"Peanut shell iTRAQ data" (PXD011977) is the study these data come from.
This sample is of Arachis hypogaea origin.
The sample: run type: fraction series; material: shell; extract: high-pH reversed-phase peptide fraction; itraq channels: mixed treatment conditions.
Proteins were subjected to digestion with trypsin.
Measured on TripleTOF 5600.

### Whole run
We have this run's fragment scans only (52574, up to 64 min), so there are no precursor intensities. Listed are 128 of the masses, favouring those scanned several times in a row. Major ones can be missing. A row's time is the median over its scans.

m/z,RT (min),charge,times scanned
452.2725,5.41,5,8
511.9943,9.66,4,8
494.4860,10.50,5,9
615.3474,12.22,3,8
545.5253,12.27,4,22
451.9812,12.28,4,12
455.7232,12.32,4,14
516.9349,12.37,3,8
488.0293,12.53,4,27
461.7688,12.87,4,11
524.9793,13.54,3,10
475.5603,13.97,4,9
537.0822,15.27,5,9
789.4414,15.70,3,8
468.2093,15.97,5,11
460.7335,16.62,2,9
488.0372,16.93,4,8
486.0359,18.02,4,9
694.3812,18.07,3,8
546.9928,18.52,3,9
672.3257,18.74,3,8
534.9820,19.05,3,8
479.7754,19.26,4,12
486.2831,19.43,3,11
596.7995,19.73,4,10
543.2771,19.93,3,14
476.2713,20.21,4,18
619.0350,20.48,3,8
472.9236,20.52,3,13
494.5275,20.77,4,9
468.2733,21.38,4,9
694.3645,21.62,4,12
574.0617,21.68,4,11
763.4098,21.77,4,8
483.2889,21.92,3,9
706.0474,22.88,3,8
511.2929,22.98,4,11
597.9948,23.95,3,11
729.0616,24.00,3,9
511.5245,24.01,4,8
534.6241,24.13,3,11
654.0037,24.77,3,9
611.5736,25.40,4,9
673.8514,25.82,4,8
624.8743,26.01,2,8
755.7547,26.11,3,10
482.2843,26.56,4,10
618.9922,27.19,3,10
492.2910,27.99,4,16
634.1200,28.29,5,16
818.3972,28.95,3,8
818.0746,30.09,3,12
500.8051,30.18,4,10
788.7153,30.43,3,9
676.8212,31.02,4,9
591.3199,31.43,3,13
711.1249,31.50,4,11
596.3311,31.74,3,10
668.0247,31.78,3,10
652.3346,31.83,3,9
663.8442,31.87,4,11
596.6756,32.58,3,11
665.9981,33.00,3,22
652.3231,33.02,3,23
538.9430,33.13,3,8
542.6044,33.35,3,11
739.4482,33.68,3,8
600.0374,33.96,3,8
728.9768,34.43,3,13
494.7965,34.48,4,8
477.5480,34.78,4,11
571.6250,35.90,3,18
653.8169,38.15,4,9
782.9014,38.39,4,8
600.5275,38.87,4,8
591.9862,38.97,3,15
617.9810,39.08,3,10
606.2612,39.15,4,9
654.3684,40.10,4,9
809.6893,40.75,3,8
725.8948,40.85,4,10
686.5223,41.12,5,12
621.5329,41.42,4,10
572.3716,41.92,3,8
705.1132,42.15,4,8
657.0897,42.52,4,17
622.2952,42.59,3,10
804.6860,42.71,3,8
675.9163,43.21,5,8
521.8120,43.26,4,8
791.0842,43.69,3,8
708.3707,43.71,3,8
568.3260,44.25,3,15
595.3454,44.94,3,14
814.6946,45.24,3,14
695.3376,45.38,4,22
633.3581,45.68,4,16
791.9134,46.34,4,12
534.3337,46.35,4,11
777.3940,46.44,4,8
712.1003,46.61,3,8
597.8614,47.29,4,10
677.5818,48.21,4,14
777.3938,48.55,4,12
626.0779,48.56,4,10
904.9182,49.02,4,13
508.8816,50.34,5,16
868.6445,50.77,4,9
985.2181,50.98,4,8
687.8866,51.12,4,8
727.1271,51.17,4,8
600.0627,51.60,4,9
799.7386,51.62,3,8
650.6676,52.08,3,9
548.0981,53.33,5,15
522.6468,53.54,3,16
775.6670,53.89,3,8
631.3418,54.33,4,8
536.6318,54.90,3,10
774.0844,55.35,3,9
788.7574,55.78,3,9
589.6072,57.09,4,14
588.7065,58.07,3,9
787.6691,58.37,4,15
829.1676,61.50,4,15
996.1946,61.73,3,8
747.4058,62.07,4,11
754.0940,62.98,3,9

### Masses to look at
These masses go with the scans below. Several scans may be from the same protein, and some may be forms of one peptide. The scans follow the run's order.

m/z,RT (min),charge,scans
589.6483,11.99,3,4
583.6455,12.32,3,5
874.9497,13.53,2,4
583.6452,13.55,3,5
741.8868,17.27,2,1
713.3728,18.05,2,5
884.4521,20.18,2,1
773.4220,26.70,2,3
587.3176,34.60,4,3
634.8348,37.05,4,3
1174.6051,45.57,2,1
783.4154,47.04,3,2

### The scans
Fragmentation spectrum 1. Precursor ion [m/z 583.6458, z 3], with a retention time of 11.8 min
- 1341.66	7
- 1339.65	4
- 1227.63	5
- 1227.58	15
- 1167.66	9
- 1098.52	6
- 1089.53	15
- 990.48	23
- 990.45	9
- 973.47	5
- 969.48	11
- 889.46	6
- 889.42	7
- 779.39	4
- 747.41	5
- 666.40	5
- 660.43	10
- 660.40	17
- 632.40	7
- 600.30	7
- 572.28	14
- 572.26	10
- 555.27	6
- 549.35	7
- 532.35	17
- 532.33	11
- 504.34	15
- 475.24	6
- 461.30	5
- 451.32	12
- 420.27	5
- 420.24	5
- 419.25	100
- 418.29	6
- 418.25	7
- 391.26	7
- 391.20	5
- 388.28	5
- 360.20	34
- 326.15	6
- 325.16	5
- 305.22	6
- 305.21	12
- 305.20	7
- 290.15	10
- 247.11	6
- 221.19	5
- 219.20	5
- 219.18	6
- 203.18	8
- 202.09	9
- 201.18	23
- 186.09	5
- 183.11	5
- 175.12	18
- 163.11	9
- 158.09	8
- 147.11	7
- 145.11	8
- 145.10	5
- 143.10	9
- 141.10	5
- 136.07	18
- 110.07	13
Peptide candidates:
  [+304.2054]-NLQVTAT[-18.0106]YPDGQR, probability 0.70
  [+304.2054]-NLQVT[-18.0106]ATYPDGQR, probability 0.15
The fragments leave the site open.
Source protein: Legume lectin domain-containing protein (Ahy_A09g041438, A0A445BCR7)
What each peak is (first sequence): 175.12 -> y1 +R, 360.20 -> y3 +GQ, 572.28 -> y5 +PD, 889.42 -> y8 +AT[-18.0106]Y, 990.45 -> y9 +T, 1089.53 -> y10 +V, 419.25 -> b1 +[+304.2054]-N, 660.40 -> b3 +LQ, 158.09 -> y1-17, 600.30 -> y11-18^2, 391.26 -> a1, 504.34 -> a2, 632.40 -> a3, 186.09 -> int GQ, 247.11 -> int T[-18.0106]Y, 136.07 -> imm Y

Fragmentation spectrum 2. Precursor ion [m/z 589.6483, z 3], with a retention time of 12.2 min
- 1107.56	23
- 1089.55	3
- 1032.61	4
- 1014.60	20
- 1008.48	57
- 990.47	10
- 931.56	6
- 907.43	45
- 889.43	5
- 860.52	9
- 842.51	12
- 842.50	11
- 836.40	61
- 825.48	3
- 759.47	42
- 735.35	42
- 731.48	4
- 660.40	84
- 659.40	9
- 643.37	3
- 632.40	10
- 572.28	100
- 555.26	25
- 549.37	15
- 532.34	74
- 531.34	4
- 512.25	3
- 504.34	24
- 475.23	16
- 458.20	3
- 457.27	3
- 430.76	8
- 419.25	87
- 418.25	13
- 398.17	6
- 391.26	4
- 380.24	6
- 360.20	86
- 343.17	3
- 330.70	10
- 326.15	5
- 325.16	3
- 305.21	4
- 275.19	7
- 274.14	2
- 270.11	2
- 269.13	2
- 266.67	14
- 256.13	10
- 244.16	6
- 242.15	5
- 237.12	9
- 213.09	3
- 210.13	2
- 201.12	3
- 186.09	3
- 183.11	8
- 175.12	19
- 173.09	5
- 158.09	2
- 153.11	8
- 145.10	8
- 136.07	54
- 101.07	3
Peptide candidates:
  [+304.2054]-NLQVTATYPDGQR, probability 0.99
Source protein: Legume lectin domain-containing protein (Ahy_A09g041438, A0A445BCR7)
What each peak is: 175.12 -> y1 +R, 360.20 -> y3 +GQ, 475.23 -> y4 +D, 572.28 -> y5 +P, 735.35 -> y6 +Y, 836.40 -> y7 +T, 907.43 -> y8 +A, 1008.48 -> y9 +T, 1107.56 -> y10 +V, 419.25 -> b1 +[+304.2054]-N, 532.34 -> b2 +L, 660.40 -> b3 +Q, 759.47 -> b4 +V, 860.52 -> b5 +T, 931.56 -> b6 +A, 1032.61 -> b7 +T, 158.09 -> y1-17, 343.17 -> y3-17, 458.20 -> y4-17, 555.26 -> y5-17, 889.43 -> y8-18, 990.47 -> y9-18, 1089.55 -> y10-18, 643.37 -> b3-17, 842.50 -> b5-18, 1014.60 -> b7-18, 391.26 -> a1, 504.34 -> a2, 632.40 -> a3, 731.48 -> a4, 145.10 -> int TA-28, 173.09 -> int TA, 183.11 -> int VT-18, 186.09 -> int GQ, 201.12 -> int VT, 213.09 -> int PD, 242.15 -> int LQ, 256.13 -> int TAT-18, 270.11 -> int PDG, 274.14 -> int TAT, 398.17 -> int PDGQ, 136.07 -> imm Y

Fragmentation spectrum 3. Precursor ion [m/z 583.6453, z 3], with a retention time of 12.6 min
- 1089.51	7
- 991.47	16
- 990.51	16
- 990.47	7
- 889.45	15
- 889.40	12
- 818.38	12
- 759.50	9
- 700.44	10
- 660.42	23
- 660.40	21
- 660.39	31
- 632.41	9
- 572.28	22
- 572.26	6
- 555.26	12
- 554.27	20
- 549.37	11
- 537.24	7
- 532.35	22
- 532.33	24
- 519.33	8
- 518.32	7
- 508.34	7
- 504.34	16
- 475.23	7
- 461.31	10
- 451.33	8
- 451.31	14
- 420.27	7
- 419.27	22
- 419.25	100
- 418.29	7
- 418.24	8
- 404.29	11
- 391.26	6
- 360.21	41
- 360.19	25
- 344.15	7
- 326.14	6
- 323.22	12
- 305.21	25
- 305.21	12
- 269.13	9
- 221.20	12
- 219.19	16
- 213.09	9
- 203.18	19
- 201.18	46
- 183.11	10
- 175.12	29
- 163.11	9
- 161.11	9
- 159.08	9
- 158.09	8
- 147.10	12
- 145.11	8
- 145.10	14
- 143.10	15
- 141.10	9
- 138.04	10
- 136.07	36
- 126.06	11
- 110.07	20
Against scan 2, this peptide measures about 18.01 Da lighter. The peaks in common include scan 2's b1, b2, b3, y1, y3, y4 and y5. Shifted by that mass: scan 2's y7 to 818.38, y9 to 990.47.
Peptide candidates:
  [+304.2054]-NLQVTAT[-18.0106]YPDGQR, probability 0.60
  [+304.2054]-NLQVTATYPD[-18.0106]GQR, probability 0.25
The fragments leave the site open.
Source protein: Legume lectin domain-containing protein (Ahy_A09g041438, A0A445BCR7)
What each peak is (first sequence): 175.12 -> y1 +R, 360.19 -> y3 +GQ, 475.23 -> y4 +D, 572.28 -> y5 +P, 818.38 -> y7 +T[-18.0106]Y, 889.40 -> y8 +A, 990.47 -> y9 +T, 419.25 -> b1 +[+304.2054]-N, 532.33 -> b2 +L, 660.40 -> b3 +Q, 158.09 -> y1-17, 554.27 -> y5-18, 555.26 -> y5-17, 391.26 -> a1, 504.34 -> a2, 632.41 -> a3, 136.07 -> imm Y, 305.21 -> tag ion

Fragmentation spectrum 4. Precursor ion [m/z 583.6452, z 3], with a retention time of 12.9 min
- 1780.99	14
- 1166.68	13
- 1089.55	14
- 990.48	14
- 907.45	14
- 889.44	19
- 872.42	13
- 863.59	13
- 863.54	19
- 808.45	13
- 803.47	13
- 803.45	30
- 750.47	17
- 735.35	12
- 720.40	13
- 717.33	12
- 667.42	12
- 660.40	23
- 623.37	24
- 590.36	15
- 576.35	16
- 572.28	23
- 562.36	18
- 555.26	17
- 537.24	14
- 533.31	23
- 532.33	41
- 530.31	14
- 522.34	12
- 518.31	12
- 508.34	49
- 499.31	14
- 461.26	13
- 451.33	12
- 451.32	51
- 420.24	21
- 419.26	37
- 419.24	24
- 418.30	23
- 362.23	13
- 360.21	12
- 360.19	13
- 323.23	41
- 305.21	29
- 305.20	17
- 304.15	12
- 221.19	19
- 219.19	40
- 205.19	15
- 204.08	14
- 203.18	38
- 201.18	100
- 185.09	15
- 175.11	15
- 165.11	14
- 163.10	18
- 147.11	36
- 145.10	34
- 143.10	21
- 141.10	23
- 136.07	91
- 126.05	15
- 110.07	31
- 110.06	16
Against scan 2, this peptide measures about 18.01 Da lighter. Recurring here: that scan's b1, b2, b3, y3, y5 and y6. Moved by the same mass: scan 2's y8 to 889.44, y9 to 990.48, y10 to 1089.55.
Peptide candidates:
  [+304.2054]-NLQVTAT[-18.0106]YPDGQR, probability 0.75
  [+304.2054]-NLQVT[-18.0106]ATYPDGQR, probability 0.15
The fragments leave the site open.
Source protein: Legume lectin domain-containing protein (Ahy_A09g041438, A0A445BCR7)
What each peak is (first sequence): 360.19 -> y3 +GQR, 572.28 -> y5 +PD, 735.35 -> y6 +Y, 889.44 -> y8 +AT[-18.0106], 990.48 -> y9 +T, 1089.55 -> y10 +V, 419.26 -> b1 +[+304.2054]-N, 532.33 -> b2 +L, 660.40 -> b3 +Q, 555.26 -> y5-17, 717.33 -> y6-18, 136.07 -> imm Y

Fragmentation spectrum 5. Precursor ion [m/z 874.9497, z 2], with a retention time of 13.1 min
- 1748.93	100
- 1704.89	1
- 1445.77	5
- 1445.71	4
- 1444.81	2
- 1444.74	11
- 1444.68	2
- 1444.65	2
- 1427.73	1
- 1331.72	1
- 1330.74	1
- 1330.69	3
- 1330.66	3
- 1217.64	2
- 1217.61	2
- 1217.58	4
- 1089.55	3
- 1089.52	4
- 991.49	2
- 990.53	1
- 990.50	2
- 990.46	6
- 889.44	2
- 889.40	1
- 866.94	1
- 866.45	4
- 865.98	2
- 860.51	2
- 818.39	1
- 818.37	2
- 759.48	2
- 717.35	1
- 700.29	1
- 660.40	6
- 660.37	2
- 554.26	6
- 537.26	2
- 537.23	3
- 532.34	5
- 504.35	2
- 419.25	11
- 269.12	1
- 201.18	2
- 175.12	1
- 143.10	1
Compared with scan 2, the neutral mass is about 18.04 Da lighter. Recurring here: that scan's b1, b2, b3, b4, b5 and y1. Shifted by that mass: scan 2's y7 to 818.37, y8 to 889.40, y9 to 990.46, y10 to 1089.52.
Peptide candidates:
  [+304.2054]-NLQVTATYPD[-18.0106]GQR, probability 0.85
Source protein: Legume lectin domain-containing protein (Ahy_A09g041438, A0A445BCR7)
What each peak is: 175.12 -> y1 +R, 554.26 -> y5, 818.37 -> y7 +TY, 889.40 -> y8 +A, 990.46 -> y9 +T, 1089.52 -> y10 +V, 1217.58 -> y11 +Q, 1330.69 -> y12 +L, 419.25 -> b1 +[+304.2054]-N, 532.34 -> b2 +L, 660.40 -> b3 +Q, 759.48 -> b4 +V, 860.51 -> b5 +T, 537.23 -> y5-17, 700.29 -> y6-17, 504.35 -> a2, 865.98 -> parent-18^2, 866.45 -> parent-17^2

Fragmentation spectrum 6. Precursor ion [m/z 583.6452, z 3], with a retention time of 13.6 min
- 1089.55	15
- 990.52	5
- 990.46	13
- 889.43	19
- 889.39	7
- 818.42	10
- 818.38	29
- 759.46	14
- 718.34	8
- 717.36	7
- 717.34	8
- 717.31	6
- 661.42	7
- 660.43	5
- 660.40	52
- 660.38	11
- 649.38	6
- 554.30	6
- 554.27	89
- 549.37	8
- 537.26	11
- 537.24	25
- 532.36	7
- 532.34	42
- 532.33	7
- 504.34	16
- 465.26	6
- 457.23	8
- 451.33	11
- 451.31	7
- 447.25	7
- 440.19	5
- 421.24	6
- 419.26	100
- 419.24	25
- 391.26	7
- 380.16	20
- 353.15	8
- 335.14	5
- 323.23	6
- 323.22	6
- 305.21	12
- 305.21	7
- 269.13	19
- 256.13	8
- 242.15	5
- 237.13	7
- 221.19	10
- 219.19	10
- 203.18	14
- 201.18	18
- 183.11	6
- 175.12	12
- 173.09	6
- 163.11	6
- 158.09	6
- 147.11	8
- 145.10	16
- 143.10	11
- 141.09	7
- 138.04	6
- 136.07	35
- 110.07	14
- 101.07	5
The same neutral mass as scan 5, at another charge and at about the same time. Recurring here: that scan's b2, b3, b4, y1, y5, y7, y9 and y10.
Peptide candidates:
  [+304.2054]-NLQVTATYPD[-18.0106]GQR, probability 0.85
Source protein: Legume lectin domain-containing protein (Ahy_A09g041438, A0A445BCR7)
What each peak is: 175.12 -> y1 +R, 554.27 -> y5, 717.34 -> y6 +Y, 818.38 -> y7 +T, 889.43 -> y8 +A, 990.46 -> y9 +T, 1089.55 -> y10 +V, 419.26 -> b1 +[+304.2054]-N, 532.34 -> b2 +L, 660.40 -> b3 +Q, 759.46 -> b4 +V, 158.09 -> y1-17, 440.19 -> y4-17, 537.24 -> y5-17, 269.13 -> y5-17^2, 391.26 -> a1, 504.34 -> a2, 145.10 -> int TA-28, 173.09 -> int TA, 242.15 -> int LQ, 380.16 -> int PD[-18.0106]GQ, 101.07 -> imm Q, 136.07 -> imm Y

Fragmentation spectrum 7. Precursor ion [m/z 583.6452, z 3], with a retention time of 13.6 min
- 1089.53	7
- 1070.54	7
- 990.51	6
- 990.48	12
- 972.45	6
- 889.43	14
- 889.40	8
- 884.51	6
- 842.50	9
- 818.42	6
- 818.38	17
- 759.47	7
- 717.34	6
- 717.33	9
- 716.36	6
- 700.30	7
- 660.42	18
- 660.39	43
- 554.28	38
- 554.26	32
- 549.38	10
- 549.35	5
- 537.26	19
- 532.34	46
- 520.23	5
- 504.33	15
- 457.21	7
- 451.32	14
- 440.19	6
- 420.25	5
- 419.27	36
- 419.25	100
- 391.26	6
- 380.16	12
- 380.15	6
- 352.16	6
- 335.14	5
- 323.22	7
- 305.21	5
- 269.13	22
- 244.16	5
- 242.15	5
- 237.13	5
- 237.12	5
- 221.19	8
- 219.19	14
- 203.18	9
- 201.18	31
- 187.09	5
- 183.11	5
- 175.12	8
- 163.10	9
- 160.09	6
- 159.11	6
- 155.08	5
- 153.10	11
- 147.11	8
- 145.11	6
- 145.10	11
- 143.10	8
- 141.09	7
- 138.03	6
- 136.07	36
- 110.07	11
The same precursor as scan 6 and at about the same time. Recurring here: that scan's b3, b4, y1, y5, y6, y7, y9 and y10.
Peptide candidates:
  [+304.2054]-NLQVTATYPD[-18.0106]GQR, probability 0.85
Source protein: Legume lectin domain-containing protein (Ahy_A09g041438, A0A445BCR7)
What each peak is: 175.12 -> y1 +R, 457.21 -> y4 +D[-18.0106]GQ, 554.26 -> y5 +P, 717.33 -> y6 +Y, 818.38 -> y7 +T, 889.40 -> y8 +A, 990.48 -> y9 +T, 1089.53 -> y10 +V, 419.25 -> b1 +[+304.2054]-N, 532.34 -> b2 +L, 660.39 -> b3 +Q, 759.47 -> b4 +V, 440.19 -> y4-17, 269.13 -> y5-17^2, 700.30 -> y6-17, 972.45 -> y9-18, 842.50 -> b5-18, 391.26 -> a1, 504.33 -> a2, 242.15 -> int LQ, 136.07 -> imm Y

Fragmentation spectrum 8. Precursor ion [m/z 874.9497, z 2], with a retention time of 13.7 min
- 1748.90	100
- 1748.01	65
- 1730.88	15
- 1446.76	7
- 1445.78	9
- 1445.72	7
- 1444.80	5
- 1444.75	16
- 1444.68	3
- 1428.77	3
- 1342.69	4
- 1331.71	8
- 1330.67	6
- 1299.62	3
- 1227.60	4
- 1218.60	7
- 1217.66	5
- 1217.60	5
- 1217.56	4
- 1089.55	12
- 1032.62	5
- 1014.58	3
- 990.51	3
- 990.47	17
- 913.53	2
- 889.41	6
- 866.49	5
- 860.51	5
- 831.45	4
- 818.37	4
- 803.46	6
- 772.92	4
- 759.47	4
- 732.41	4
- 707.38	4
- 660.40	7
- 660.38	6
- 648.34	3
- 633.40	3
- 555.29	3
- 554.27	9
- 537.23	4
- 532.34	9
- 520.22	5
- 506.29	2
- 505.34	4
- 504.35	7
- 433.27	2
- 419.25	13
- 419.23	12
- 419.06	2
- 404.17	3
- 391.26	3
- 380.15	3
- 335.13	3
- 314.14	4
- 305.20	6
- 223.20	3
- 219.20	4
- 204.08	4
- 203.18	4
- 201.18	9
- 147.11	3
Same precursor as scan 5. Recurring here: scan 5's b4, b5, y5, y7, y8, y9, y11 and y12.
Peptide candidates:
  [+304.2054]-NLQVTATYPD[-18.0106]GQR, probability 0.85
Source protein: Legume lectin domain-containing protein (Ahy_A09g041438, A0A445BCR7)
What each peak is: 554.27 -> y5, 818.37 -> y7 +TY, 889.41 -> y8 +A, 990.47 -> y9 +T, 1089.55 -> y10 +V, 1217.60 -> y11 +Q, 1330.67 -> y12 +L, 419.25 -> b1 +[+304.2054]-N, 532.34 -> b2 +L, 660.40 -> b3 +Q, 759.47 -> b4 +V, 860.51 -> b5 +T, 1032.62 -> b7 +AT, 1446.76 -> b11, 537.23 -> y5-17, 913.53 -> b6-18, 1014.58 -> b7-18, 1428.77 -> b11-18, 391.26 -> a1, 504.35 -> a2

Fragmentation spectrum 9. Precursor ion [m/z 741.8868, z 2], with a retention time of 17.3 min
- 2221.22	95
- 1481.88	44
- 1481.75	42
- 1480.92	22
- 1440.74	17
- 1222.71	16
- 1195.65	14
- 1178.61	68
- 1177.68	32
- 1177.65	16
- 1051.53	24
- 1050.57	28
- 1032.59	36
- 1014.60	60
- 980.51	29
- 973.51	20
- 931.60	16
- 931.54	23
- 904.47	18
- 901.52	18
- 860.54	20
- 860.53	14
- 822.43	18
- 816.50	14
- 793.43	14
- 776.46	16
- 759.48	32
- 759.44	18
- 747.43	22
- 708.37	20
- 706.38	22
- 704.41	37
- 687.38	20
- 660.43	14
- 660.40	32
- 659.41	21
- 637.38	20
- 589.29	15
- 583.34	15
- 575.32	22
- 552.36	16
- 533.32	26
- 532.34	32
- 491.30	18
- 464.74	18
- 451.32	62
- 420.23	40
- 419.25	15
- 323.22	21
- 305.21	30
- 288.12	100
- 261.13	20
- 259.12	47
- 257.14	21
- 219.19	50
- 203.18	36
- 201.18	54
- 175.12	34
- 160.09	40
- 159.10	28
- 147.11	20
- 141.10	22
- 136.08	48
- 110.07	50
Against scan 2, the neutral mass is about 284.16 Da lighter. The peaks in common include scan 2's b2, b3, b4, b5, b6 and b7. Shifted by that mass: scan 2's y5 to 288.12 (y3 here).
Peptide candidates:
  [+304.2054]-NLQVTATYPDG, probability 0.99
Source protein: Legume lectin domain-containing protein (Ahy_A09g041438, A0A445BCR7)
What each peak is: 288.12 -> y3 +PDG, 532.34 -> b2 +[+304.2054]-NL, 660.40 -> b3 +Q, 759.48 -> b4 +V, 860.53 -> b5 +T, 931.54 -> b6 +A, 1032.59 -> b7 +T, 1195.65 -> b8 +Y, 1014.60 -> b7-18, 1177.65 -> b8-18, 136.08 -> imm Y, 305.21 -> tag ion

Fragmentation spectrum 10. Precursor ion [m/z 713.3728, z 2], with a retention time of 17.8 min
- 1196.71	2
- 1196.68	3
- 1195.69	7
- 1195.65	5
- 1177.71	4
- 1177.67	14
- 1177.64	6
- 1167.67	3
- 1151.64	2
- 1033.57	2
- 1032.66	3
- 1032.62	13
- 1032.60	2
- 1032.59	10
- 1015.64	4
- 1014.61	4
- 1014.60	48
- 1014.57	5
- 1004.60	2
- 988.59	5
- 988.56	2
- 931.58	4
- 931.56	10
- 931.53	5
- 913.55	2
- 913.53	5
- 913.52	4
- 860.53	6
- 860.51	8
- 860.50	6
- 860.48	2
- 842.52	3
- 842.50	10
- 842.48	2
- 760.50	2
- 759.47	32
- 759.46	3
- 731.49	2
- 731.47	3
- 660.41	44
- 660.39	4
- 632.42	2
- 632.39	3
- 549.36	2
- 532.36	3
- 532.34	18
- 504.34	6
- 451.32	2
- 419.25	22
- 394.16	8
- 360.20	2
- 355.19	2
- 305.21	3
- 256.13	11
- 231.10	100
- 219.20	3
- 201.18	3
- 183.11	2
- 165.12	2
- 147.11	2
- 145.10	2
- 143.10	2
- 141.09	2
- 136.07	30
Compared with scan 9, this peptide measures about 57.03 Da lighter. Recurring here: that scan's b2, b3, b4, b6, b7 and b8. Moved by the same mass: that scan's y3 to 231.10 (y2 here).
Peptide candidates:
  [+304.2054]-NLQVTATYPD, probability 0.99
Source protein: Legume lectin domain-containing protein (Ahy_A09g041438, A0A445BCR7)
What each peak is: 231.10 -> y2 +PD, 394.16 -> y3 +Y, 419.25 -> b1 +[+304.2054]-N, 532.34 -> b2 +L, 660.39 -> b3 +Q, 759.47 -> b4 +V, 860.51 -> b5 +T, 931.56 -> b6 +A, 1032.60 -> b7 +T, 1195.65 -> b8 +Y, 842.50 -> b5-18, 913.55 -> b6-18, 1014.60 -> b7-18, 1177.64 -> b8-18, 504.34 -> a2, 632.39 -> a3, 731.47 -> a4, 1004.60 -> a7, 136.07 -> imm Y, 305.21 -> tag ion

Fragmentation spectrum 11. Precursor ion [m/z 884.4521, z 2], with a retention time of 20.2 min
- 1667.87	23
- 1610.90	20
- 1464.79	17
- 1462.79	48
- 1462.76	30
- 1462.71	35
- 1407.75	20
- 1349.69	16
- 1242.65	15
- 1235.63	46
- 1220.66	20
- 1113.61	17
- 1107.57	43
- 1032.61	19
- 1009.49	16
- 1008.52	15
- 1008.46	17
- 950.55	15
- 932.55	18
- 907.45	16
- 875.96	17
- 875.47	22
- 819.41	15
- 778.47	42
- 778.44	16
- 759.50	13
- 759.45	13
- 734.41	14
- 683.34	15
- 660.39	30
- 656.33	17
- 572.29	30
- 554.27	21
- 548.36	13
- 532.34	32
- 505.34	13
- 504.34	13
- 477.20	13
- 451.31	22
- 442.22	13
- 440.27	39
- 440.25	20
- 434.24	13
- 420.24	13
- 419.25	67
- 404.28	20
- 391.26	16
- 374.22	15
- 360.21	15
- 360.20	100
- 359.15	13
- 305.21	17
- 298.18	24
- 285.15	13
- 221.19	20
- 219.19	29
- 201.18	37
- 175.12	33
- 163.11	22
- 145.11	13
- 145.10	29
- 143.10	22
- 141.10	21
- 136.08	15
Peptide candidates:
  [+304.2054]-NLQVTATYPDGQR with an M+1 precursor, probability 0.90
Source protein: Legume lectin domain-containing protein (Ahy_A09g041438, A0A445BCR7)
What each peak is: 175.12 -> y1 +R, 360.20 -> y3 +GQ, 572.29 -> y5 +PD, 1008.46 -> y9, 554.27 -> y10^2 +V, 419.25 -> b1 +[+304.2054]-N, 532.34 -> b2 +L, 660.39 -> b3 +Q, 759.45 -> b4 +V, 1032.61 -> b7 +TAT, 1407.75 -> b10 +YPD, 1464.79 -> b11 +G, 391.26 -> a1, 504.34 -> a2, 875.47 -> parent-17^2, 136.08 -> imm Y, 305.21 -> tag ion, 505.34 -> a2 isotope

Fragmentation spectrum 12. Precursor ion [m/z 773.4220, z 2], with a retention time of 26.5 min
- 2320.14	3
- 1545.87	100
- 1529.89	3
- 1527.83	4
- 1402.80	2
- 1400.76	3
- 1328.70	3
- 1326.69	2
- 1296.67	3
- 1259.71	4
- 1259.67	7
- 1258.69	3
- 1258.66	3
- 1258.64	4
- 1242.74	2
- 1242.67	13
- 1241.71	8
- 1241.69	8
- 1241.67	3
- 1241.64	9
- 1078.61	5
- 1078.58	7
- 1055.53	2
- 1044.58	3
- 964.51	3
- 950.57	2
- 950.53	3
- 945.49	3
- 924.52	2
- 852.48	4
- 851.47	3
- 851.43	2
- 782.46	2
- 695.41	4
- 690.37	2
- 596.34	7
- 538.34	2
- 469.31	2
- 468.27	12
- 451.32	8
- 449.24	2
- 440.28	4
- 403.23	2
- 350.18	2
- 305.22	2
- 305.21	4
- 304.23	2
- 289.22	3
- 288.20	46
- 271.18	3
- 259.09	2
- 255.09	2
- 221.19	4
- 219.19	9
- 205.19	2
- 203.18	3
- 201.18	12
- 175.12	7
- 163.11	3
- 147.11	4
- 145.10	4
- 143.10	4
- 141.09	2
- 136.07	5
Peptide candidates:
  [+304.2054]-YQVSYVVDLR, probability 0.99
Source protein: Legume lectin domain-containing protein (Ahy_A09g041438, A0A445BCR7)
What each peak is: 175.12 -> y1 +R, 288.20 -> y2 +L, 403.23 -> y3 +D, 851.47 -> y7, 950.53 -> y8 +V, 1078.58 -> y9 +Q, 468.27 -> b1 +[+304.2054]-Y, 596.34 -> b2 +Q, 695.41 -> b3 +V, 945.49 -> b5 +SY, 1044.58 -> b6 +V, 1258.66 -> b8 +VD, 271.18 -> y2-17, 1241.64 -> b8-17, 440.28 -> a1, 1545.87 -> parent, 449.24 -> int VSYV, 136.07 -> imm Y

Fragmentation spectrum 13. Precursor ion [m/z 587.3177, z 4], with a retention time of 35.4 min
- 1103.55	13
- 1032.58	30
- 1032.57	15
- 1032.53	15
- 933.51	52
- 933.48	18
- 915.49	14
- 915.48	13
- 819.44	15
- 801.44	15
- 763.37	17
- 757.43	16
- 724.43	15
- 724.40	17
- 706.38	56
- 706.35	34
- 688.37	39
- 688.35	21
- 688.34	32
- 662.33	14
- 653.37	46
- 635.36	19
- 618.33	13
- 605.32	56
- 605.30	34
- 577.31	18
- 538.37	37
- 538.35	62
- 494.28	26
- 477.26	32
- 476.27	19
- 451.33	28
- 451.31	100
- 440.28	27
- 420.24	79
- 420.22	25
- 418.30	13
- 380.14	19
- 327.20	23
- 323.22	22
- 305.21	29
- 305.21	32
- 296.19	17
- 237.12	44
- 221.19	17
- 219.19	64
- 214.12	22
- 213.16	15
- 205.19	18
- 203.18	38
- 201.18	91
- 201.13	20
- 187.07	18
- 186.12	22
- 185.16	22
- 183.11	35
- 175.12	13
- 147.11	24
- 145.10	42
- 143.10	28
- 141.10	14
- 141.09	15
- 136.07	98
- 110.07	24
Peptide candidates:
  [+304.2054]-DGQTLNVLVTYDANSK[+304.2054], probability 0.99
Source protein: Legume lectin domain-containing protein (Ahy_A09g041438, A0A445BCR7)
What each peak is: 451.31 -> y1 +K[+304.2054], 538.35 -> y2 +S, 420.24 -> b1 +[+304.2054]-D, 477.26 -> b2 +G, 605.32 -> b3 +Q, 706.38 -> b4 +T, 819.44 -> b5 +L, 933.48 -> b6 +N, 1032.57 -> b7 +V, 635.36 -> y3-17, 688.35 -> b4-18, 801.44 -> b5-18, 915.48 -> b6-18, 380.14 -> int TYD, 136.07 -> imm Y, 305.21 -> tag ion

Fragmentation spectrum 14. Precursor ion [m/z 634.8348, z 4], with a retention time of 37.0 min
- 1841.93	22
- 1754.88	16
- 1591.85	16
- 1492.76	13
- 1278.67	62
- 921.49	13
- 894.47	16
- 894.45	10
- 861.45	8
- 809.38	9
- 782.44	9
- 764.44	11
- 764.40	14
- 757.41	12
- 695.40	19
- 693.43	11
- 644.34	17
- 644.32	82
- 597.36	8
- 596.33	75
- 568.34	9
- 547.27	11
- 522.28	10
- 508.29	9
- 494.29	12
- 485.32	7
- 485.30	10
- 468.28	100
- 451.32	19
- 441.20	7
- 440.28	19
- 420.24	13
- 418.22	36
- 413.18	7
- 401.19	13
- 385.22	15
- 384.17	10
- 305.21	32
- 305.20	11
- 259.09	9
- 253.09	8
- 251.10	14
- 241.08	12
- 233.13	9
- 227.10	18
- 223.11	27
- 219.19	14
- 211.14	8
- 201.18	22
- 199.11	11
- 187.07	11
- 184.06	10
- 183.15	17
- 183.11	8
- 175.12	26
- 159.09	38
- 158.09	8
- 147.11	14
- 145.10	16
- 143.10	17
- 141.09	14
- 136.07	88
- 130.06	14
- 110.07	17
Relative to scan 12, this peptide measures about 990.48 Da heavier. Shared peaks include that scan's b1, b2, b3 and y1. Shifted by that mass: scan 12's y2 to 1278.67 (y10 here), y7 to 1841.93 (y15 here).
Peptide candidates:
  [+304.2054]-YQVSYVVDLRDHLPEWGR, probability 0.99
Source protein: Legume lectin domain-containing protein (Ahy_A09g041438, A0A445BCR7)
What each peak is: 175.12 -> y1 +R, 418.22 -> y3 +WG, 547.27 -> y4 +E, 644.32 -> y5 +P, 894.45 -> y7 +HL, 1278.67 -> y10 +LRD, 1492.76 -> y12 +VD, 1591.85 -> y13 +V, 1754.88 -> y14 +Y, 1841.93 -> y15 +S, 468.28 -> b1 +[+304.2054]-Y, 596.33 -> b2 +Q, 695.40 -> b3 +V, 782.44 -> b4 +S, 764.44 -> b10^2, 158.09 -> y1-17, 401.19 -> y3-17, 440.28 -> a1, 568.34 -> a2, 199.11 -> int PE-28, 211.14 -> int LP, 223.11 -> int SY-28, 227.10 -> int PE, 251.10 -> int SY, 253.09 -> int DH, 385.22 -> int DLR, 413.18 -> int PEW, 522.28 -> int LRDH, 159.09 -> imm W, 305.21 -> tag ion

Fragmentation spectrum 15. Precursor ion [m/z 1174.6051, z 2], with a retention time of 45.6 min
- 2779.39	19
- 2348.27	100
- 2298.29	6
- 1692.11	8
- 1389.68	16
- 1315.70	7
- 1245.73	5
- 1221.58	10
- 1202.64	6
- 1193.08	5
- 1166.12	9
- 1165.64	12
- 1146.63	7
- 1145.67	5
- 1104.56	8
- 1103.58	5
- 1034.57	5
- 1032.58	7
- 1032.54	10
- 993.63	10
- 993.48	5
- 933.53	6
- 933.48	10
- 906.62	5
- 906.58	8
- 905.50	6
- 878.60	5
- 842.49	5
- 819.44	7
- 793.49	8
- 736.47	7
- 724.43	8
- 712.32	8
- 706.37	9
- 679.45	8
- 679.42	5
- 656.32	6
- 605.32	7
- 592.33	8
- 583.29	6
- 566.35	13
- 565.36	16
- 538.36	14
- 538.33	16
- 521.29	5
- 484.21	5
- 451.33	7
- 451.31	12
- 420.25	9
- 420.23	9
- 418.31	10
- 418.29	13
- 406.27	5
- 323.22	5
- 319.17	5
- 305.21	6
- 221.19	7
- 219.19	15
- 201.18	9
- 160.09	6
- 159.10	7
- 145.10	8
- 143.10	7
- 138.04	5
Peptide candidates:
  [+304.2054]-DGQTLNVLVTYDAN[+0.9840]SK[+304.2054] with an M+1 precursor, probability 0.50
  [+304.2054]-DGQTLN[+0.9840]VLVTYDAN[+0.9840]SK[+304.2054], probability 0.10
The extra dalton could be deamidation or an isotope peak.
Source protein: Legume lectin domain-containing protein (Ahy_A09g041438, A0A445BCR7), if the peptide is right
What each peak is (first sequence): 538.36 -> y2 +SK[+304.2054], 1202.64 -> y8, 1315.70 -> y9 +L, 420.25 -> b1 +[+304.2054]-D, 605.32 -> b3 +GQ, 706.37 -> b4 +T, 819.44 -> b5 +L, 933.48 -> b6 +N, 1032.54 -> b7 +V, 1165.64 -> parent-17^2, 305.21 -> tag ion

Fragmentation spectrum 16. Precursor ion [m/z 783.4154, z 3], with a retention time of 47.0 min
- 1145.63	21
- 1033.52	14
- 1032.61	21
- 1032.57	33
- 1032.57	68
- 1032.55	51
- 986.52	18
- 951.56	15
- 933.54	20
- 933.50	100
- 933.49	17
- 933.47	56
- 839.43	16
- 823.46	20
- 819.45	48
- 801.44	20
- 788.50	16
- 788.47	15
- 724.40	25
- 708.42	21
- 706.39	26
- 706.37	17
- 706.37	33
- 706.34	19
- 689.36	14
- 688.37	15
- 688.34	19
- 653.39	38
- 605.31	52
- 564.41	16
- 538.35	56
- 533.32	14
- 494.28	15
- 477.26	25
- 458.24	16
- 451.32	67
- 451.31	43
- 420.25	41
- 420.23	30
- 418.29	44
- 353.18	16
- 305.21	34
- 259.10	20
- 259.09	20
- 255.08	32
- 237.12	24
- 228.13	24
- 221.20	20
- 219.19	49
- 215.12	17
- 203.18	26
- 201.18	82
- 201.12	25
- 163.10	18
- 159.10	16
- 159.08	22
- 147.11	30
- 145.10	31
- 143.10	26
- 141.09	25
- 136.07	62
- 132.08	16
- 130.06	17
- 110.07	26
Peptide candidates:
  [+304.2054]-DGQTLNVLVTYDAN[+0.9840]SK[+304.2054] with an M+1 precursor, probability 0.90
Source protein: Legume lectin domain-containing protein (Ahy_A09g041438, A0A445BCR7)
What each peak is: 451.32 -> y1 +K[+304.2054], 538.35 -> y2 +S, 653.39 -> y3 +N[+0.9840], 839.43 -> y5 +DA, 420.23 -> y5^2, 420.25 -> b1 +[+304.2054]-D, 477.26 -> b2 +G, 605.31 -> b3 +Q, 706.37 -> b4 +T, 819.45 -> b5 +L, 933.50 -> b6 +N, 1032.57 -> b7 +V, 1145.63 -> b8 +L, 706.39 -> y4-18, 801.44 -> b5-18

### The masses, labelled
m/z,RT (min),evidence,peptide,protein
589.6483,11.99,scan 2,[+304.2054]-NLQVTATYPDGQR,Legume lectin domain-containing protein (A0A445BCR7)
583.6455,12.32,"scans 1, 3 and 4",[+304.2054]-NLQVTAT[-18.0106]YPDGQR (site uncertain),Legume lectin domain-containing protein (A0A445BCR7)
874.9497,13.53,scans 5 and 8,[+304.2054]-NLQVTATYPD[-18.0106]GQR,Legume lectin domain-containing protein (A0A445BCR7)
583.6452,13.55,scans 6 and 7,[+304.2054]-NLQVTATYPD[-18.0106]GQR,Legume lectin domain-containing protein (A0A445BCR7)
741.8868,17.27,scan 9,[+304.2054]-NLQVTATYPDG,Legume lectin domain-containing protein (A0A445BCR7)
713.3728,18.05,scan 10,[+304.2054]-NLQVTATYPD,Legume lectin domain-containing protein (A0A445BCR7)
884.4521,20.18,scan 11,[+304.2054]-NLQVTATYPDGQR with an M+1 precursor,Legume lectin domain-containing protein (A0A445BCR7)
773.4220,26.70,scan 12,[+304.2054]-YQVSYVVDLR,Legume lectin domain-containing protein (A0A445BCR7)
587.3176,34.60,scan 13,[+304.2054]-DGQTLNVLVTYDANSK[+304.2054],Legume lectin domain-containing protein (A0A445BCR7)
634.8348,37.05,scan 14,[+304.2054]-YQVSYVVDLRDHLPEWGR,Legume lectin domain-containing protein (A0A445BCR7)
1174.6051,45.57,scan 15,[+304.2054]-DGQTLNVLVTYDAN[+0.9840]SK[+304.2054] with an M+1 precursor (only a guess),"Legume lectin domain-containing protein (A0A445BCR7), if the peptide is right"
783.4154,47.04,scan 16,[+304.2054]-DGQTLNVLVTYDAN[+0.9840]SK[+304.2054] with an M+1 precursor,Legume lectin domain-containing protein (A0A445BCR7)

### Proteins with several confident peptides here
- Scans 1, 2, 3, 4, 5, 6, 7, 8, 9, 10, 11, 12, 13, 14 and 16: 6 peptides of Legume lectin domain-containing protein (Ahy_A09g041438, A0A445BCR7). These scans cover residues 195-241 of its 281 residues. Scan 15 may belong here too.